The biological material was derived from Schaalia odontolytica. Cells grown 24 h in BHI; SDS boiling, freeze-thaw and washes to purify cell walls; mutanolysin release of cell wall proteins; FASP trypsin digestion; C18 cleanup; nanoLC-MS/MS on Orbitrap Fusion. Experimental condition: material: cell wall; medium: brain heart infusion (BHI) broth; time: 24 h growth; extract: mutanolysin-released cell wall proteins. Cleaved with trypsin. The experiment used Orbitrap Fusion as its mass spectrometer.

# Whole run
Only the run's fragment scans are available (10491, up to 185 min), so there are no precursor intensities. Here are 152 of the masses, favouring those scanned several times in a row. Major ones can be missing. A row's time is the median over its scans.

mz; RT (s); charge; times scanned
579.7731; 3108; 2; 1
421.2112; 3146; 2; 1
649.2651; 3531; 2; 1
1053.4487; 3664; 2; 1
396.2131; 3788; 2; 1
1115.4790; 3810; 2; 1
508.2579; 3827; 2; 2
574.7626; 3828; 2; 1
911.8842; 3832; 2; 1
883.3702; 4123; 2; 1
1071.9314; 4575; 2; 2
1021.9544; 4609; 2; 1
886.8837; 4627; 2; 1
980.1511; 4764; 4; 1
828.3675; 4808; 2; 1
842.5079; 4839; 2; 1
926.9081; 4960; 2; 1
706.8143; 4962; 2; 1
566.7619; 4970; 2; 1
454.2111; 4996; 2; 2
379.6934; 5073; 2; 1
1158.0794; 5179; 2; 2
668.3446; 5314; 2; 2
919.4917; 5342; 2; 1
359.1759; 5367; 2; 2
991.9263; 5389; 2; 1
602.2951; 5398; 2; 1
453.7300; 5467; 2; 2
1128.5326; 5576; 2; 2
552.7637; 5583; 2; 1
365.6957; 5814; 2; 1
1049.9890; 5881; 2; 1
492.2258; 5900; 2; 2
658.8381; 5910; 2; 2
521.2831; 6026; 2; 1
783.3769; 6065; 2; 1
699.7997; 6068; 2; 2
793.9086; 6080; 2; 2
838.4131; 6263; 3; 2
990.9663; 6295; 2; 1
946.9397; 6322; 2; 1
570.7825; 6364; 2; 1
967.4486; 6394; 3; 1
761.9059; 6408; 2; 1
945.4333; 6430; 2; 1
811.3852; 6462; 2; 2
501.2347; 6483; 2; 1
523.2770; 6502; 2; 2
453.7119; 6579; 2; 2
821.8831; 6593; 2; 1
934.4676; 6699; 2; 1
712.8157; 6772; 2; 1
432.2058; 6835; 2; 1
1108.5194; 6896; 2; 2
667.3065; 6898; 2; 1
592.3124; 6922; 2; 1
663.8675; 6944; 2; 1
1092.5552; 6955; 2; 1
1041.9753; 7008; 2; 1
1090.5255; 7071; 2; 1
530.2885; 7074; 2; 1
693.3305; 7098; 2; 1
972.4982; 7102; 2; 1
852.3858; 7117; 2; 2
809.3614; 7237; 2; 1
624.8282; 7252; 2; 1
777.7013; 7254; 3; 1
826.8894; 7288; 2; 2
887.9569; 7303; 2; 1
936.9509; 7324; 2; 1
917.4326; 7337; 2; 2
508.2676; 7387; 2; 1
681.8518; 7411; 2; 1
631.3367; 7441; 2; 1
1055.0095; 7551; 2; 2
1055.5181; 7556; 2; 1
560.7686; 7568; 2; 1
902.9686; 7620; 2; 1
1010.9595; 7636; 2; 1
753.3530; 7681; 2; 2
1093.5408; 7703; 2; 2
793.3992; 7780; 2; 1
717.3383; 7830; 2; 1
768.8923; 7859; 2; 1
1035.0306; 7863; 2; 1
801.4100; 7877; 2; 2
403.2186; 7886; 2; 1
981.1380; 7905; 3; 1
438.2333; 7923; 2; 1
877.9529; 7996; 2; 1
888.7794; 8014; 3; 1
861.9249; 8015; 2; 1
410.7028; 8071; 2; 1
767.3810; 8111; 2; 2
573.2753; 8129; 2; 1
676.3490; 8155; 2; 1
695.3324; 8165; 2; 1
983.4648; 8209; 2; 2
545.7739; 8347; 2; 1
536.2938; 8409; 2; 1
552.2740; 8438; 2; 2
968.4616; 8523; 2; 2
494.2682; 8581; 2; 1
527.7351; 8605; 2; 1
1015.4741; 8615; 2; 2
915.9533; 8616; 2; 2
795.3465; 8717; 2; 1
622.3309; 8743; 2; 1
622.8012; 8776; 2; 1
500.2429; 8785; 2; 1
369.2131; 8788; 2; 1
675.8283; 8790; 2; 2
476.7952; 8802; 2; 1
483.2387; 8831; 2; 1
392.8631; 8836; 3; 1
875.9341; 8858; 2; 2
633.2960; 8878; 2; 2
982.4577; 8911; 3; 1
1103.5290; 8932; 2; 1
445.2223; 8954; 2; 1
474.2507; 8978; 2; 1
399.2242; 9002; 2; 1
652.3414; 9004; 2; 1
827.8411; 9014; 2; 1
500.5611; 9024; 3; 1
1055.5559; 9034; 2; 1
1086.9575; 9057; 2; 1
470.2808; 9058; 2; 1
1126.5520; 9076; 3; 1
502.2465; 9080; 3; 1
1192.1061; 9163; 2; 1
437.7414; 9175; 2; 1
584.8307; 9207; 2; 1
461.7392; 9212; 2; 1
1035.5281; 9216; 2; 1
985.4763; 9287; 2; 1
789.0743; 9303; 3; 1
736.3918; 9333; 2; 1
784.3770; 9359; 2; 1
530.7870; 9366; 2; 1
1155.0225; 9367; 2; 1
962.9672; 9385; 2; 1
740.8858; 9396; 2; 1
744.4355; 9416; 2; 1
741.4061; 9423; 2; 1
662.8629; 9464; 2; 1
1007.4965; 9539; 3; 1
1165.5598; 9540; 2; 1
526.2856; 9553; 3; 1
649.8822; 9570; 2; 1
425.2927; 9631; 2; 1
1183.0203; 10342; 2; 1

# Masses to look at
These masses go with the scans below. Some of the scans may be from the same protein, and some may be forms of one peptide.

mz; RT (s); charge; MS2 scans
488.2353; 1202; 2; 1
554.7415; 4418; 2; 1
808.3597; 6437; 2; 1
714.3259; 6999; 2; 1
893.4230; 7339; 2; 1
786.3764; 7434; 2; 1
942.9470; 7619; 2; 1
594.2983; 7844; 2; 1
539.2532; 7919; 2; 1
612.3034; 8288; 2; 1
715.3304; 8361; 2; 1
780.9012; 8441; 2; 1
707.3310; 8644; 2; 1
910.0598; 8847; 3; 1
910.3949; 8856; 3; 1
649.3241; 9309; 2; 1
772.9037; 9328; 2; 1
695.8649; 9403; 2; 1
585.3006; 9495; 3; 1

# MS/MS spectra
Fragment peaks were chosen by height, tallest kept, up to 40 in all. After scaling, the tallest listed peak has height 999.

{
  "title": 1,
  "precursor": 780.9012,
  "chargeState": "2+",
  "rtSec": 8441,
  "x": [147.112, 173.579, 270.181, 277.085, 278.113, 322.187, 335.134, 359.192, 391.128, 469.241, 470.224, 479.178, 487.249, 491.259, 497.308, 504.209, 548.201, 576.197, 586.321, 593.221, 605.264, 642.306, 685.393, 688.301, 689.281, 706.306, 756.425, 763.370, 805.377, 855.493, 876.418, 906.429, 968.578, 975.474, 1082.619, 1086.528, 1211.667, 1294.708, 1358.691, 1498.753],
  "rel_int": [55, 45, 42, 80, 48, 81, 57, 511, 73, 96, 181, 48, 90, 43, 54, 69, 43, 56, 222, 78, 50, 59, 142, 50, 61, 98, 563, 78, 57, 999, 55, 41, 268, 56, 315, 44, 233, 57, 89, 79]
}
Fragment assignments:
y1 +K	147.112
y3 +PD	359.192
y4 +Q	487.249
y5 +V	586.321
y6 +V	685.393
y7 +A	756.425
y8 +V	855.493
y9 +I	968.578
y10 +N	1082.619
y11 +E	1211.667
y12 +M[Oxidation]	1358.691
b4	479.178
b5 +N	593.221
b6 +I	706.306
b7 +V	805.377
b8 +A	876.418
b9 +V	975.474
y4-H2O	469.241
y4-NH3	470.224
b5-NH3	576.197
b6-CH4SO	642.306
b6-H2O	688.301
b6-NH3	689.281
internal-VAV	270.181
internal-M[Oxidation]E	277.085
internal-M[Oxidation]EN	391.128
internal-M[Oxidation]ENI	504.209
Best match: TTM[Oxidation]ENIVAVVQPDK - 99%
From: Peptide chain release factor 2 (prfB, A0A0V8RXL3)

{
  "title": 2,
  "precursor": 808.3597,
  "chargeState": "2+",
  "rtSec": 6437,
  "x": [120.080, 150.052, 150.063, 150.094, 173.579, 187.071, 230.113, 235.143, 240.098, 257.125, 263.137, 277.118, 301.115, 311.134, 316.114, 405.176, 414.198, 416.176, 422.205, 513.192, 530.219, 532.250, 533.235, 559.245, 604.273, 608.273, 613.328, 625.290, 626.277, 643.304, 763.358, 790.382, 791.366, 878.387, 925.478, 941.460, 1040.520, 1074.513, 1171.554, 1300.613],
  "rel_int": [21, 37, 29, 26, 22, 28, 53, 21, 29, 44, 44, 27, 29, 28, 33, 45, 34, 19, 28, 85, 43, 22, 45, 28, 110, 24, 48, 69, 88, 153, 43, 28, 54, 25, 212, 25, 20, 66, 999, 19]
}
Fragment assignments:
y7	763.358
y8 +D	878.387
y10 +PV	1074.513
y11 +P	1171.554
y12 +E	1300.613
b2 +DA	187.071
b3 +E	316.114
Best match: DAEEPPVDTAESAER - 80%
From: FHA domain-containing protein (APY09_03985, A0A0V8RZK9), if the peptide is right

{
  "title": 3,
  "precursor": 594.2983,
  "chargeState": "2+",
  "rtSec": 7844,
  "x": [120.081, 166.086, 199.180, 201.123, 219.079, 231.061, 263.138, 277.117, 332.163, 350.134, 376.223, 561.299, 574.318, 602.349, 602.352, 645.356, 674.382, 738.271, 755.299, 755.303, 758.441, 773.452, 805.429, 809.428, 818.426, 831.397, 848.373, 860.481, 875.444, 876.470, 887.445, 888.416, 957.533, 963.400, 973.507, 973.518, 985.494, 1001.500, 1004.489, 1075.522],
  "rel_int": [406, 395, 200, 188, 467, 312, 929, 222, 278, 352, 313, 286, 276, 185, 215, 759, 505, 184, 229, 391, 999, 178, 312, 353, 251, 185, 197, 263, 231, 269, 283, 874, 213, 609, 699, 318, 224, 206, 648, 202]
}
Fragment assignments:
y5	574.318
y6 +A	645.356
y7 +L	758.441
y9 +AQ	957.533
b2 +DD	231.061
Best match: DDAQLAEAVQK - 90%
From: Transporter substrate-binding domain-containing protein (FOC40_06435, A0A857AAS5)

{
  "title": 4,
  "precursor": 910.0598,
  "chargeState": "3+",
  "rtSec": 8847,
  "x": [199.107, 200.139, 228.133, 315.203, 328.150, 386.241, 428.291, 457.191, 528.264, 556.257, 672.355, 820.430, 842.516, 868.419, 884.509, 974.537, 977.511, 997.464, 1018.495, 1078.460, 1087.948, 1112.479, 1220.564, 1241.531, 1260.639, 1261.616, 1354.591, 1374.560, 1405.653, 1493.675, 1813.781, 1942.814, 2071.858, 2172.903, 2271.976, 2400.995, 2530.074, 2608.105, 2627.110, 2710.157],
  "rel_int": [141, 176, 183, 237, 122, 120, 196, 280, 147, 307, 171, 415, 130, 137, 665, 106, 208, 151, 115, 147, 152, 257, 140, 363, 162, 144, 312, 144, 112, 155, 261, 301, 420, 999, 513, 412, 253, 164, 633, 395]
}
Fragment assignments:
y3 +PAK	315.203
y4 +A	386.241
y8	868.419
y9 +E	997.464
y10 +D	1112.479
y11 +E	1241.531
y12 +I	1354.591
y16	1813.781
y17 +E	1942.814
y18 +E	2071.858
y19 +T	2172.903
y20 +V	2271.976
y21 +E	2400.995
y22 +E	2530.074
y23 +P	2627.110
b2 +TP	199.107
b3 +E	328.150
b4 +E	457.191
b5 +V	556.257
b12	1374.560
y2-H2O	200.139
y19-NH3^2	1078.460
a5	528.264
Best match: TPEEVTEESDEQIEDESHEEAPAK - 99%
From: FHA domain-containing protein (APY09_03985, A0A0V8RZK9)

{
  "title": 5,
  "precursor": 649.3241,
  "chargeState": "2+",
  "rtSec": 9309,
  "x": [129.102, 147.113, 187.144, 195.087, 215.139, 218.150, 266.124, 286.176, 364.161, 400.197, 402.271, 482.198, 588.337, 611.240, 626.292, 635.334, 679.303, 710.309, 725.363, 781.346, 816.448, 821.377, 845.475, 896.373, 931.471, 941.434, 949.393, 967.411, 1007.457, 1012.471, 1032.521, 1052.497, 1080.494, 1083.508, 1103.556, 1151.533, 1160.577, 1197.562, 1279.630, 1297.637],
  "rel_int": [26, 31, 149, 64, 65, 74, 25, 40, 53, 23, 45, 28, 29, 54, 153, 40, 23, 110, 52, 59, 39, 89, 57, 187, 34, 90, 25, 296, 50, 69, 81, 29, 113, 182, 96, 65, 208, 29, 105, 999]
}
Fragment assignments:
y1 +K	147.113
y2 +A	218.150
y4 +AI	402.271
y6 +AD	588.337
y8 +EV	816.448
y9 +D	931.471
y10 +T	1032.521
y11 +A	1103.556
y12 +G	1160.577
b2 +HG	195.087
b3 +A	266.124
b5 +TD	482.198
b6 +E	611.240
b7 +V	710.309
b8 +A	781.346
b9 +D	896.373
b10 +A	967.411
b11 +I	1080.494
b12 +A	1151.533
y1-H2O	129.102
b10-H2O	949.393
a11	1052.497
prec	1297.637
Best match: HGATDEVADAIAK - 99%
From: Protoporphyrinogen oxidase (NCTC9935_00559, A0A2X0TYM2)

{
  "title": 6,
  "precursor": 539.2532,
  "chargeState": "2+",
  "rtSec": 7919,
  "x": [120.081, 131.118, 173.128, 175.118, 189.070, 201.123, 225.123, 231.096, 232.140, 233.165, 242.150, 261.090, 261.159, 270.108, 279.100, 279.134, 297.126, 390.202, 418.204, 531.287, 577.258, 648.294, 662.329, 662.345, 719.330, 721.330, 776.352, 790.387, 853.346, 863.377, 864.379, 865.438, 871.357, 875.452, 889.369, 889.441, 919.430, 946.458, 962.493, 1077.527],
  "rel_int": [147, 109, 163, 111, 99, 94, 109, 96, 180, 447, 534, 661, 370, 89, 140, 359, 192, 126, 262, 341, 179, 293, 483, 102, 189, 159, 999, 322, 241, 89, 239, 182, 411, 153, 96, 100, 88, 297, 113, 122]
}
Fragment assignments:
y1 +R	175.118
y2 +G	232.140
y4 +AD	418.204
y5 +I	531.287
y6 +M	662.329
y7 +Q	790.387
y8 +E	919.430
b3-H2O	270.108
Best match: ASEQMIADGR - 99%
From: Pseudouridine synthase (APY09_07890, A0A0V8RQI0)

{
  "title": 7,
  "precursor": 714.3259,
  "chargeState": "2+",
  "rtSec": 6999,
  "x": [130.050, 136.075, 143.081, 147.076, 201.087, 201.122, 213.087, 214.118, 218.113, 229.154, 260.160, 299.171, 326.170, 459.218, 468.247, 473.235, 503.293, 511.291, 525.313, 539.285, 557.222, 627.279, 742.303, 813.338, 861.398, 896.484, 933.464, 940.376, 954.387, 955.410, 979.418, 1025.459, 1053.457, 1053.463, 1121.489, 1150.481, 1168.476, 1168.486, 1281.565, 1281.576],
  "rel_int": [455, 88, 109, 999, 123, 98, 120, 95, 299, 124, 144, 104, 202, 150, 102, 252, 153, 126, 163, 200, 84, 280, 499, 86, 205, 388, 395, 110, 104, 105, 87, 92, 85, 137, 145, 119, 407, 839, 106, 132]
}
Fragment assignments:
y1 +Q	147.076
y2 +A	218.113
y5 +PSA	473.235
b2 +AA	143.081
b3 +A	214.118
b6 +PDL	539.285
b9 +WDD	955.410
b13	1281.576
y1-NH3	130.050
y2-NH3	201.087
b11-H2O	1121.489
internal-PDL	326.170
internal-PDLWD	627.279
internal-PDLWDD	742.303
Best match: AAAPDLWDDPSAAQ - 90%
From: Peptide chain release factor 2 (prfB, A0A0V8RXL3)

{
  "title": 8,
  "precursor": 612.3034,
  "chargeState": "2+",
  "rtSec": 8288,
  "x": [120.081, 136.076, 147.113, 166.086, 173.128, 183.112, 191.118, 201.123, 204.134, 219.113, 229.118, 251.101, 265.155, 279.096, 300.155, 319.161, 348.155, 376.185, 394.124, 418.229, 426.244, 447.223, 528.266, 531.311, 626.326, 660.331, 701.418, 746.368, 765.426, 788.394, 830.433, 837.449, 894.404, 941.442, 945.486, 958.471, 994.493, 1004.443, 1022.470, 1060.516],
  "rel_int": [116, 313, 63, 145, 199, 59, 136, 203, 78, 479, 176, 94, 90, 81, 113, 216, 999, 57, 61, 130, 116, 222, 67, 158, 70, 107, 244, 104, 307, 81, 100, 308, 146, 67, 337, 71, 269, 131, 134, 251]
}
Fragment assignments:
y4	426.244
y7 +PLE	765.426
y10 +GGD	994.493
b2 +VE	229.118
a2	201.123
Best match: VEGGDPLEPGPR at M+1 - 70%
From: DNA topoisomerase (ATP-hydrolyzing) (FOC40_05380, A0A857A6E8), if the peptide is right

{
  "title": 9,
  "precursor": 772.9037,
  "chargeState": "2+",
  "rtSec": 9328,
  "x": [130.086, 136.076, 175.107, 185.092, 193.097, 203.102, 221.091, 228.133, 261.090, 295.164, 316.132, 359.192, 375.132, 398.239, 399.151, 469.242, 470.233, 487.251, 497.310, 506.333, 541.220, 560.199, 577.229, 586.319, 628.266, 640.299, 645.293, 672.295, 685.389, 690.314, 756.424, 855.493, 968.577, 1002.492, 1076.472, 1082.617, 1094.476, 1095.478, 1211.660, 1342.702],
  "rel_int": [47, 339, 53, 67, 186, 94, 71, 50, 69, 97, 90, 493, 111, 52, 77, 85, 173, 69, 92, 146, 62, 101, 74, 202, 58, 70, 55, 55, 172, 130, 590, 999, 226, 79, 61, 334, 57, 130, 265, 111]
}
Compared with scan 1, this peptide measures about 16.00 Da lighter. The peaks in common include that scan's y4, y5, y6, y7, y8, y9, y10 and y11. Shifted by that mass: that scan's b5 to 577.229, b6 to 690.314, y12 to 1342.702.
Fragment assignments:
y3 +PDK	359.192
y4 +Q	487.251
y5 +V	586.319
y6 +V	685.389
y7 +A	756.424
y8 +V	855.493
y9 +I	968.577
y10 +N	1082.617
y11 +E	1211.660
y12 +M	1342.702
b2 +TT	203.102
b5 +MEN	577.229
b6 +I	690.314
y1-NH3	130.086
y4-H2O	469.242
b2-H2O	185.092
b3-H2O	316.132
b5-NH3	560.199
b6-H2O	672.295
a2	175.107
internal-NI	228.133
internal-ME	261.090
internal-MEN	375.132
internal-NIVA	398.239
Best match: TTMENIVAVVQPDK - 99%
From: Peptide chain release factor 2 (prfB, A0A0V8RXL3)

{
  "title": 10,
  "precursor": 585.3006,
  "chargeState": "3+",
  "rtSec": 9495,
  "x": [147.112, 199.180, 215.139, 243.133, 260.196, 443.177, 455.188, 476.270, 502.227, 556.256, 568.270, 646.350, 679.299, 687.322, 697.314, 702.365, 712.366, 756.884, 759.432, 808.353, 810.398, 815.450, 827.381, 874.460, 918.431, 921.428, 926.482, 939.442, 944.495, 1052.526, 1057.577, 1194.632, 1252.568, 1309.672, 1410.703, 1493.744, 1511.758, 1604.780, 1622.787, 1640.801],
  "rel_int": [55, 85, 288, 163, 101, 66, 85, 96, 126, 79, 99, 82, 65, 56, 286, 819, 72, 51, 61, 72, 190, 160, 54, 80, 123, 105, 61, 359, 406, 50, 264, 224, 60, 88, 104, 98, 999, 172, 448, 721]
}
Fragment assignments:
y1 +K	147.112
y2 +L	260.196
y4 +SE	476.270
y6 +PE	702.365
y7 +I	815.450
y8 +E	944.495
y9 +I	1057.577
y10 +H	1194.632
y11 +D	1309.672
y12 +T	1410.703
y13 +T	1511.758
y14 +E	1640.801
b2 +IE	243.133
b6	697.314
b7 +I	810.398
b8 +E	939.442
b9 +I	1052.526
y8-H2O	926.482
y13-H2O	1493.744
y14-H2O	1622.787
b6-H2O	679.299
b8-H2O	921.428
a2	215.139
internal-PESE	443.177
internal-TTDH	455.188
internal-PESEL	556.256
Best match: IETTDHIEIPESELK - 99%
From: Peptide chain release factor 2 (prfB, A0A0V8RXL3)

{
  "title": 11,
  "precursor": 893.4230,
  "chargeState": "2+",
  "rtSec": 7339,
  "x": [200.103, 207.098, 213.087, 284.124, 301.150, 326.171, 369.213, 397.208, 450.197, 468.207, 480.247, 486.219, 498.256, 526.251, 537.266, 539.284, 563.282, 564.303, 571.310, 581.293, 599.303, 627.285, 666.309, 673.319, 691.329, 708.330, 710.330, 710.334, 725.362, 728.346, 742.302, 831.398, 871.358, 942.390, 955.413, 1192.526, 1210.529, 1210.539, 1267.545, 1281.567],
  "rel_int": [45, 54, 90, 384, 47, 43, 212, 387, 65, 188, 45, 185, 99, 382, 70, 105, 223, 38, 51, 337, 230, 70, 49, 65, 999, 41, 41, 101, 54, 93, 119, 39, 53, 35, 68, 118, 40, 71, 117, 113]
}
Against scan 7, the neutral mass is about 358.19 Da heavier. The peaks in common include scan 7's b6, b9 and b13.
Fragment assignments:
y2 +TS	207.098
b6	539.284
b7 +W	725.362
b9 +DD	955.413
b12 +PSA	1210.539
b13 +A	1281.567
b12-H2O	1192.526
Best match: AAAPDLWDDPSAAQAVTS - 90%
From: Peptide chain release factor 2 (prfB, A0A0V8RXL3)

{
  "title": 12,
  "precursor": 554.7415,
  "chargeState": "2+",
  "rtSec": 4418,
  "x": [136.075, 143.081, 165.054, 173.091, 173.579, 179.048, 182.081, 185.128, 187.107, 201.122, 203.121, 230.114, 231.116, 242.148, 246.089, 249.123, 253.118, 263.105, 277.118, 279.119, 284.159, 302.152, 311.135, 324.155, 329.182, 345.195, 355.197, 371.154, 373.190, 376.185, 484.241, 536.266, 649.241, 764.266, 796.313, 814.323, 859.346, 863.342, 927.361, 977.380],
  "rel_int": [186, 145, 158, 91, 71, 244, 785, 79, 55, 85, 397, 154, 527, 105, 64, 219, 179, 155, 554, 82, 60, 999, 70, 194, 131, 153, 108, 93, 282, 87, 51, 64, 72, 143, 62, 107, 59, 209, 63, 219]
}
Fragment assignments:
y1 +Y	182.081
b8	814.323
b8-H2O	796.313
imm(Y)	136.075
Best match: DAEQPSGELY - 60%
From: FHA domain-containing protein (APY09_03985, A0A0V8RZK9), if the peptide is right

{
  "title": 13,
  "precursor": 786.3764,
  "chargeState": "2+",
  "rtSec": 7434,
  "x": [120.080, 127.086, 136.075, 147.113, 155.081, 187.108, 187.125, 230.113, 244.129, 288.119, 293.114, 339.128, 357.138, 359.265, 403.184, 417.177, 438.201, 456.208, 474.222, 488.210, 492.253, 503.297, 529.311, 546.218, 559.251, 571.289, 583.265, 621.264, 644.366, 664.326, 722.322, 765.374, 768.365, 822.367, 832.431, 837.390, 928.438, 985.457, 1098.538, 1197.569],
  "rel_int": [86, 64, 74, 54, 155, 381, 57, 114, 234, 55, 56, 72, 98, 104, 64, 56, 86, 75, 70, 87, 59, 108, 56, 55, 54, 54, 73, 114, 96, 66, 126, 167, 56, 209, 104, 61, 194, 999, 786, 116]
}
Fragment assignments:
y1 +K	147.113
y7	664.326
y8 +T	765.374
y9 +Y	928.438
y10 +G	985.457
y11 +I	1098.538
b5	474.222
y2-NH3	187.108
b4-H2O	357.138
b5-H2O	456.208
internal-DSTV	403.184
imm(Y)	136.075
Best match: ADSTVIGYTSSQSAGK - 90%
From: Transporter substrate-binding domain-containing protein (FOC40_06435, A0A857AAS5)

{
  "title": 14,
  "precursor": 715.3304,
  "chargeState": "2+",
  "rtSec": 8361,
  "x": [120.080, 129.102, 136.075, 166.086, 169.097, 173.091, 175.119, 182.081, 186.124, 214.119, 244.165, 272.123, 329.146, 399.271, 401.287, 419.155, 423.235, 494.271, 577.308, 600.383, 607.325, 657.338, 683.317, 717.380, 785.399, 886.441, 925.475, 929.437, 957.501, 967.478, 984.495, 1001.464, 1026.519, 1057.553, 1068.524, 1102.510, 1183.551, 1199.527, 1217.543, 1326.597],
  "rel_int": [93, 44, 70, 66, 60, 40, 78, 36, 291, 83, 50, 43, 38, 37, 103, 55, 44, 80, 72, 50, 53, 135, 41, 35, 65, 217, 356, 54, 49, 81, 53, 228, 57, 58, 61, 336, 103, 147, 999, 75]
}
Fragment assignments:
y7	717.380
y9 +SY	967.478
y10 +T	1068.524
y11 +D	1183.551
y1-H2O	129.102
imm(Y)	136.075
Best match: VM[Oxidation]DTSYAEEAGLK - 85%
From: Peptide chain release factor 2 (prfB, A0A0V8RXL3)

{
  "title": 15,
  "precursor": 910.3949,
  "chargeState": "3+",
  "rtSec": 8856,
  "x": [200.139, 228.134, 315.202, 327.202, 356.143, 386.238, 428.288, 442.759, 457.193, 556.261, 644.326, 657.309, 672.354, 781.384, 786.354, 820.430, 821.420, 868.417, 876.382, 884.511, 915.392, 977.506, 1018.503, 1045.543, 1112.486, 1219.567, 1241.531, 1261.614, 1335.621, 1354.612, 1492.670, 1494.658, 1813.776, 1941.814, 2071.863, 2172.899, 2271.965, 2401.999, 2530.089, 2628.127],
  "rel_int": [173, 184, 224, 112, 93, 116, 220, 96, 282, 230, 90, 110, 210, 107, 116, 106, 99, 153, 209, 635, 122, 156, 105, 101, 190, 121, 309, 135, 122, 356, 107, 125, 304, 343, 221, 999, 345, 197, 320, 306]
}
Fragment assignments:
y3 +PAK	315.202
y4 +A	386.238
y6 +EE	644.326
y7 +H	781.384
y8 +S	868.417
y10 +DE	1112.486
y11 +E	1241.531
y12 +I	1354.612
y16	1813.776
y18 +EE	2071.863
y19 +T	2172.899
y20 +V	2271.965
y22 +EE	2530.089
b4	457.193
b5 +V	556.261
b6 +T	657.309
b7 +E	786.354
b8 +E	915.392
y2-H2O	200.139
internal-PEE	356.143
Best match: TPEEVTEESDEQIEDESHEEAPAK at M+1 - 99%
From: FHA domain-containing protein (APY09_03985, A0A0V8RZK9)

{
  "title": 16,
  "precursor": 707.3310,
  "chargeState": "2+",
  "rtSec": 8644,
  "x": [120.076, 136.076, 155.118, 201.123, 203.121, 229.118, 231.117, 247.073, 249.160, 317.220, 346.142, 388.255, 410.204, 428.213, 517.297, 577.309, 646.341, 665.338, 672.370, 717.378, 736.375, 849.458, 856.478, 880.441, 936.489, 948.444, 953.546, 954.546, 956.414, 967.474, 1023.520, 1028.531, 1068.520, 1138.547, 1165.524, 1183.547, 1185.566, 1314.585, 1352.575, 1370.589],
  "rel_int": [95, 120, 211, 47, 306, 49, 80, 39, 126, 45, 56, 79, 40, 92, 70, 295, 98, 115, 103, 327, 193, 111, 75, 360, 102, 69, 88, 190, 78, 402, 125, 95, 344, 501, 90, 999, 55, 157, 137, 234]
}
Relative to scan 14, the neutral mass is about 16.00 Da lighter. Shared peaks include that scan's y7, y9, y10 and y11.
Fragment assignments:
y3 +GLK	317.220
y4 +A	388.255
y5 +E	517.297
y6 +E	646.341
y7 +A	717.378
y8 +Y	880.441
y9 +S	967.474
y10 +T	1068.520
y11 +D	1183.547
y12 +M	1314.585
b2 +VM	231.117
b3 +D	346.142
a2	203.121
internal-MD	247.073
imm(Y)	136.076
Best match: VMDTSYAEEAGLK - 99%
From: Peptide chain release factor 2 (prfB, A0A0V8RXL3)

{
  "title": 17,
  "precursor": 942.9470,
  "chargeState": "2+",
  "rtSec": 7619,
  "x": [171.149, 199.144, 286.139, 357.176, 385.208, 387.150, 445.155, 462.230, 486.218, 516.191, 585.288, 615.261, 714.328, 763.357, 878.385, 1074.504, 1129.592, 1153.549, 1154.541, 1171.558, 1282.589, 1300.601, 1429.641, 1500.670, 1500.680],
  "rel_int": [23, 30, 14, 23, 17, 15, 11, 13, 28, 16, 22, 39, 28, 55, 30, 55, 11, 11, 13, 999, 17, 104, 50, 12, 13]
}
Fragment assignments:
y4	462.230
y7 +TAE	763.357
y8 +D	878.385
y10 +PV	1074.504
y11 +P	1171.558
y12 +E	1300.601
y13 +E	1429.641
y14 +A	1500.680
b2 +VV	199.144
b4 +AD	385.208
b6 +AE	585.288
b7 +E	714.328
y11-H2O	1153.549
y11-NH3	1154.541
y12-H2O	1282.589
a2	171.149
internal-VAD	286.139
internal-VADA	357.176
internal-ADAE	387.150
internal-DAEE	445.155
Best match: VVADAEEPPVDTAESAER - 99%
From: FHA domain-containing protein (APY09_03985, A0A0V8RZK9)

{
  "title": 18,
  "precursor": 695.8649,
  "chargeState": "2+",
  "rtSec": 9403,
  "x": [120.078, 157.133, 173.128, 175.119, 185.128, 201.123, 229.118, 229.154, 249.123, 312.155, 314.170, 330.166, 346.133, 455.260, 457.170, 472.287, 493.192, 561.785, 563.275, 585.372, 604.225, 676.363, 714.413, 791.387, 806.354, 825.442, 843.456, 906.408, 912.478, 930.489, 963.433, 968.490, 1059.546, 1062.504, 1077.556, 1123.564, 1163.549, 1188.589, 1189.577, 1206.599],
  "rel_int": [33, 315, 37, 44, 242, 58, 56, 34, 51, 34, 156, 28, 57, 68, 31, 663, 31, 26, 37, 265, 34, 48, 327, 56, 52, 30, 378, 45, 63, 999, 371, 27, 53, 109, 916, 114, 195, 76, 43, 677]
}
Fragment assignments:
y1 +R	175.119
y4 +PSL	472.287
y5 +I	585.372
y6 +E	714.413
y7 +E	843.456
y8 +S	930.489
y9 +F	1077.556
y10 +E	1206.599
b2 +AI	185.128
b3 +E	314.170
b7	806.354
y4-NH3	455.260
y7-H2O	825.442
y8-H2O	912.478
y9-H2O	1059.546
y10-H2O	1188.589
y10-NH3	1189.577
a2	157.133
internal-SL-CO	173.128
internal-SL	201.123
internal-EFSE	493.192
Best match: AIEFSEEIPSLR - 99%
From: Peptide chain release factor 2 (prfB, A0A0V8RXL3)

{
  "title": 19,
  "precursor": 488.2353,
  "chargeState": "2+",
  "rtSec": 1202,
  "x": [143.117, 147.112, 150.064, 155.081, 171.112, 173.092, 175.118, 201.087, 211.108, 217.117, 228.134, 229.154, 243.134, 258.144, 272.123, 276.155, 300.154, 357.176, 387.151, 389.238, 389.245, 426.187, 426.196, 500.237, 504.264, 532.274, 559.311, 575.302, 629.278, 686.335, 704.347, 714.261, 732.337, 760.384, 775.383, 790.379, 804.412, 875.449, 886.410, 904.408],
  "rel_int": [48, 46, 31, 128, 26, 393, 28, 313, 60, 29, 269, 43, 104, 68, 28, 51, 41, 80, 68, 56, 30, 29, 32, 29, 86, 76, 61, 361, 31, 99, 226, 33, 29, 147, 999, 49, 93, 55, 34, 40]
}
Fragment assignments:
y1 +K	147.112
y2 +E	276.155
y3 +L	389.238
y4 +D	504.264
y5 +A	575.302
y6 +E	704.347
y7 +A	775.383
b2 +AE	201.087
b3 +A	272.123
y2-H2O	258.144
y6-H2O	686.335
y8-H2O	886.410
a2	173.092
internal-LE	243.134
internal-ADL	300.154
internal-AEAD	387.151
Best match: AEAEADLEK - 99%
From: Peptide chain release factor 2 (prfB, A0A0V8RXL3)

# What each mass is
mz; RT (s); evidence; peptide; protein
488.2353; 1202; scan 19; AEAEADLEK; prfB
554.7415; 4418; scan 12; DAEQPSGELY (uncertain); FHA domain-containing protein (A0A0V8RZK9), if the peptide is right
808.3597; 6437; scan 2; DAEEPPVDTAESAER (uncertain); FHA domain-containing protein (A0A0V8RZK9), if the peptide is right
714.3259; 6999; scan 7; AAAPDLWDDPSAAQ; prfB
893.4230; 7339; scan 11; AAAPDLWDDPSAAQAVTS; prfB
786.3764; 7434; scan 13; ADSTVIGYTSSQSAGK; Transporter substrate-binding domain-containing protein (A0A857AAS5)
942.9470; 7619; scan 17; VVADAEEPPVDTAESAER; FHA domain-containing protein (A0A0V8RZK9)
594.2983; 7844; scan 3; DDAQLAEAVQK; Transporter substrate-binding domain-containing protein (A0A857AAS5)
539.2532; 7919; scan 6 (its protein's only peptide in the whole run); ASEQMIADGR; Pseudouridine synthase (A0A0V8RQI0) (rests on one peptide)
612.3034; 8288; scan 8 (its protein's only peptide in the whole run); VEGGDPLEPGPR at M+1 (uncertain); DNA topoisomerase (ATP-hydrolyzing) (A0A857A6E8), if the peptide is right (rests on one peptide)
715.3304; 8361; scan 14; VM[Oxidation]DTSYAEEAGLK; prfB
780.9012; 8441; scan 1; TTM[Oxidation]ENIVAVVQPDK; prfB
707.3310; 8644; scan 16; VMDTSYAEEAGLK; prfB
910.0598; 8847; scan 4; TPEEVTEESDEQIEDESHEEAPAK; FHA domain-containing protein (A0A0V8RZK9)
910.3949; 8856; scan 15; TPEEVTEESDEQIEDESHEEAPAK at M+1; FHA domain-containing protein (A0A0V8RZK9)
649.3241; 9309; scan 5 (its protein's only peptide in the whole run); HGATDEVADAIAK; Protoporphyrinogen oxidase (A0A2X0TYM2) (rests on one peptide)
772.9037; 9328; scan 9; TTMENIVAVVQPDK; prfB
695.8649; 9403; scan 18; AIEFSEEIPSLR; prfB
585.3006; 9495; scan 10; IETTDHIEIPESELK; prfB

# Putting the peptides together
- Scans 1, 7, 9, 10, 11, 14, 16, 18 and 19: 7 peptides of Peptide chain release factor 2 (prfB, A0A0V8RXL3). These scans cover residues 2-27, 39-56, 97-105, 165-177 and 226-240 of its 373 residues.
- Scans 3 and 13: 2 peptides of Transporter substrate-binding domain-containing protein (FOC40_06435, A0A857AAS5). These scans cover residues 231-246 and 266-276 of its 311 residues.
- Scans 4, 15 and 17: 2 peptides of FHA domain-containing protein (APY09_03985, A0A0V8RZK9). These scans cover residues 212-235 and 246-263 of its 437 residues. Scans 2 and 12 may belong here too.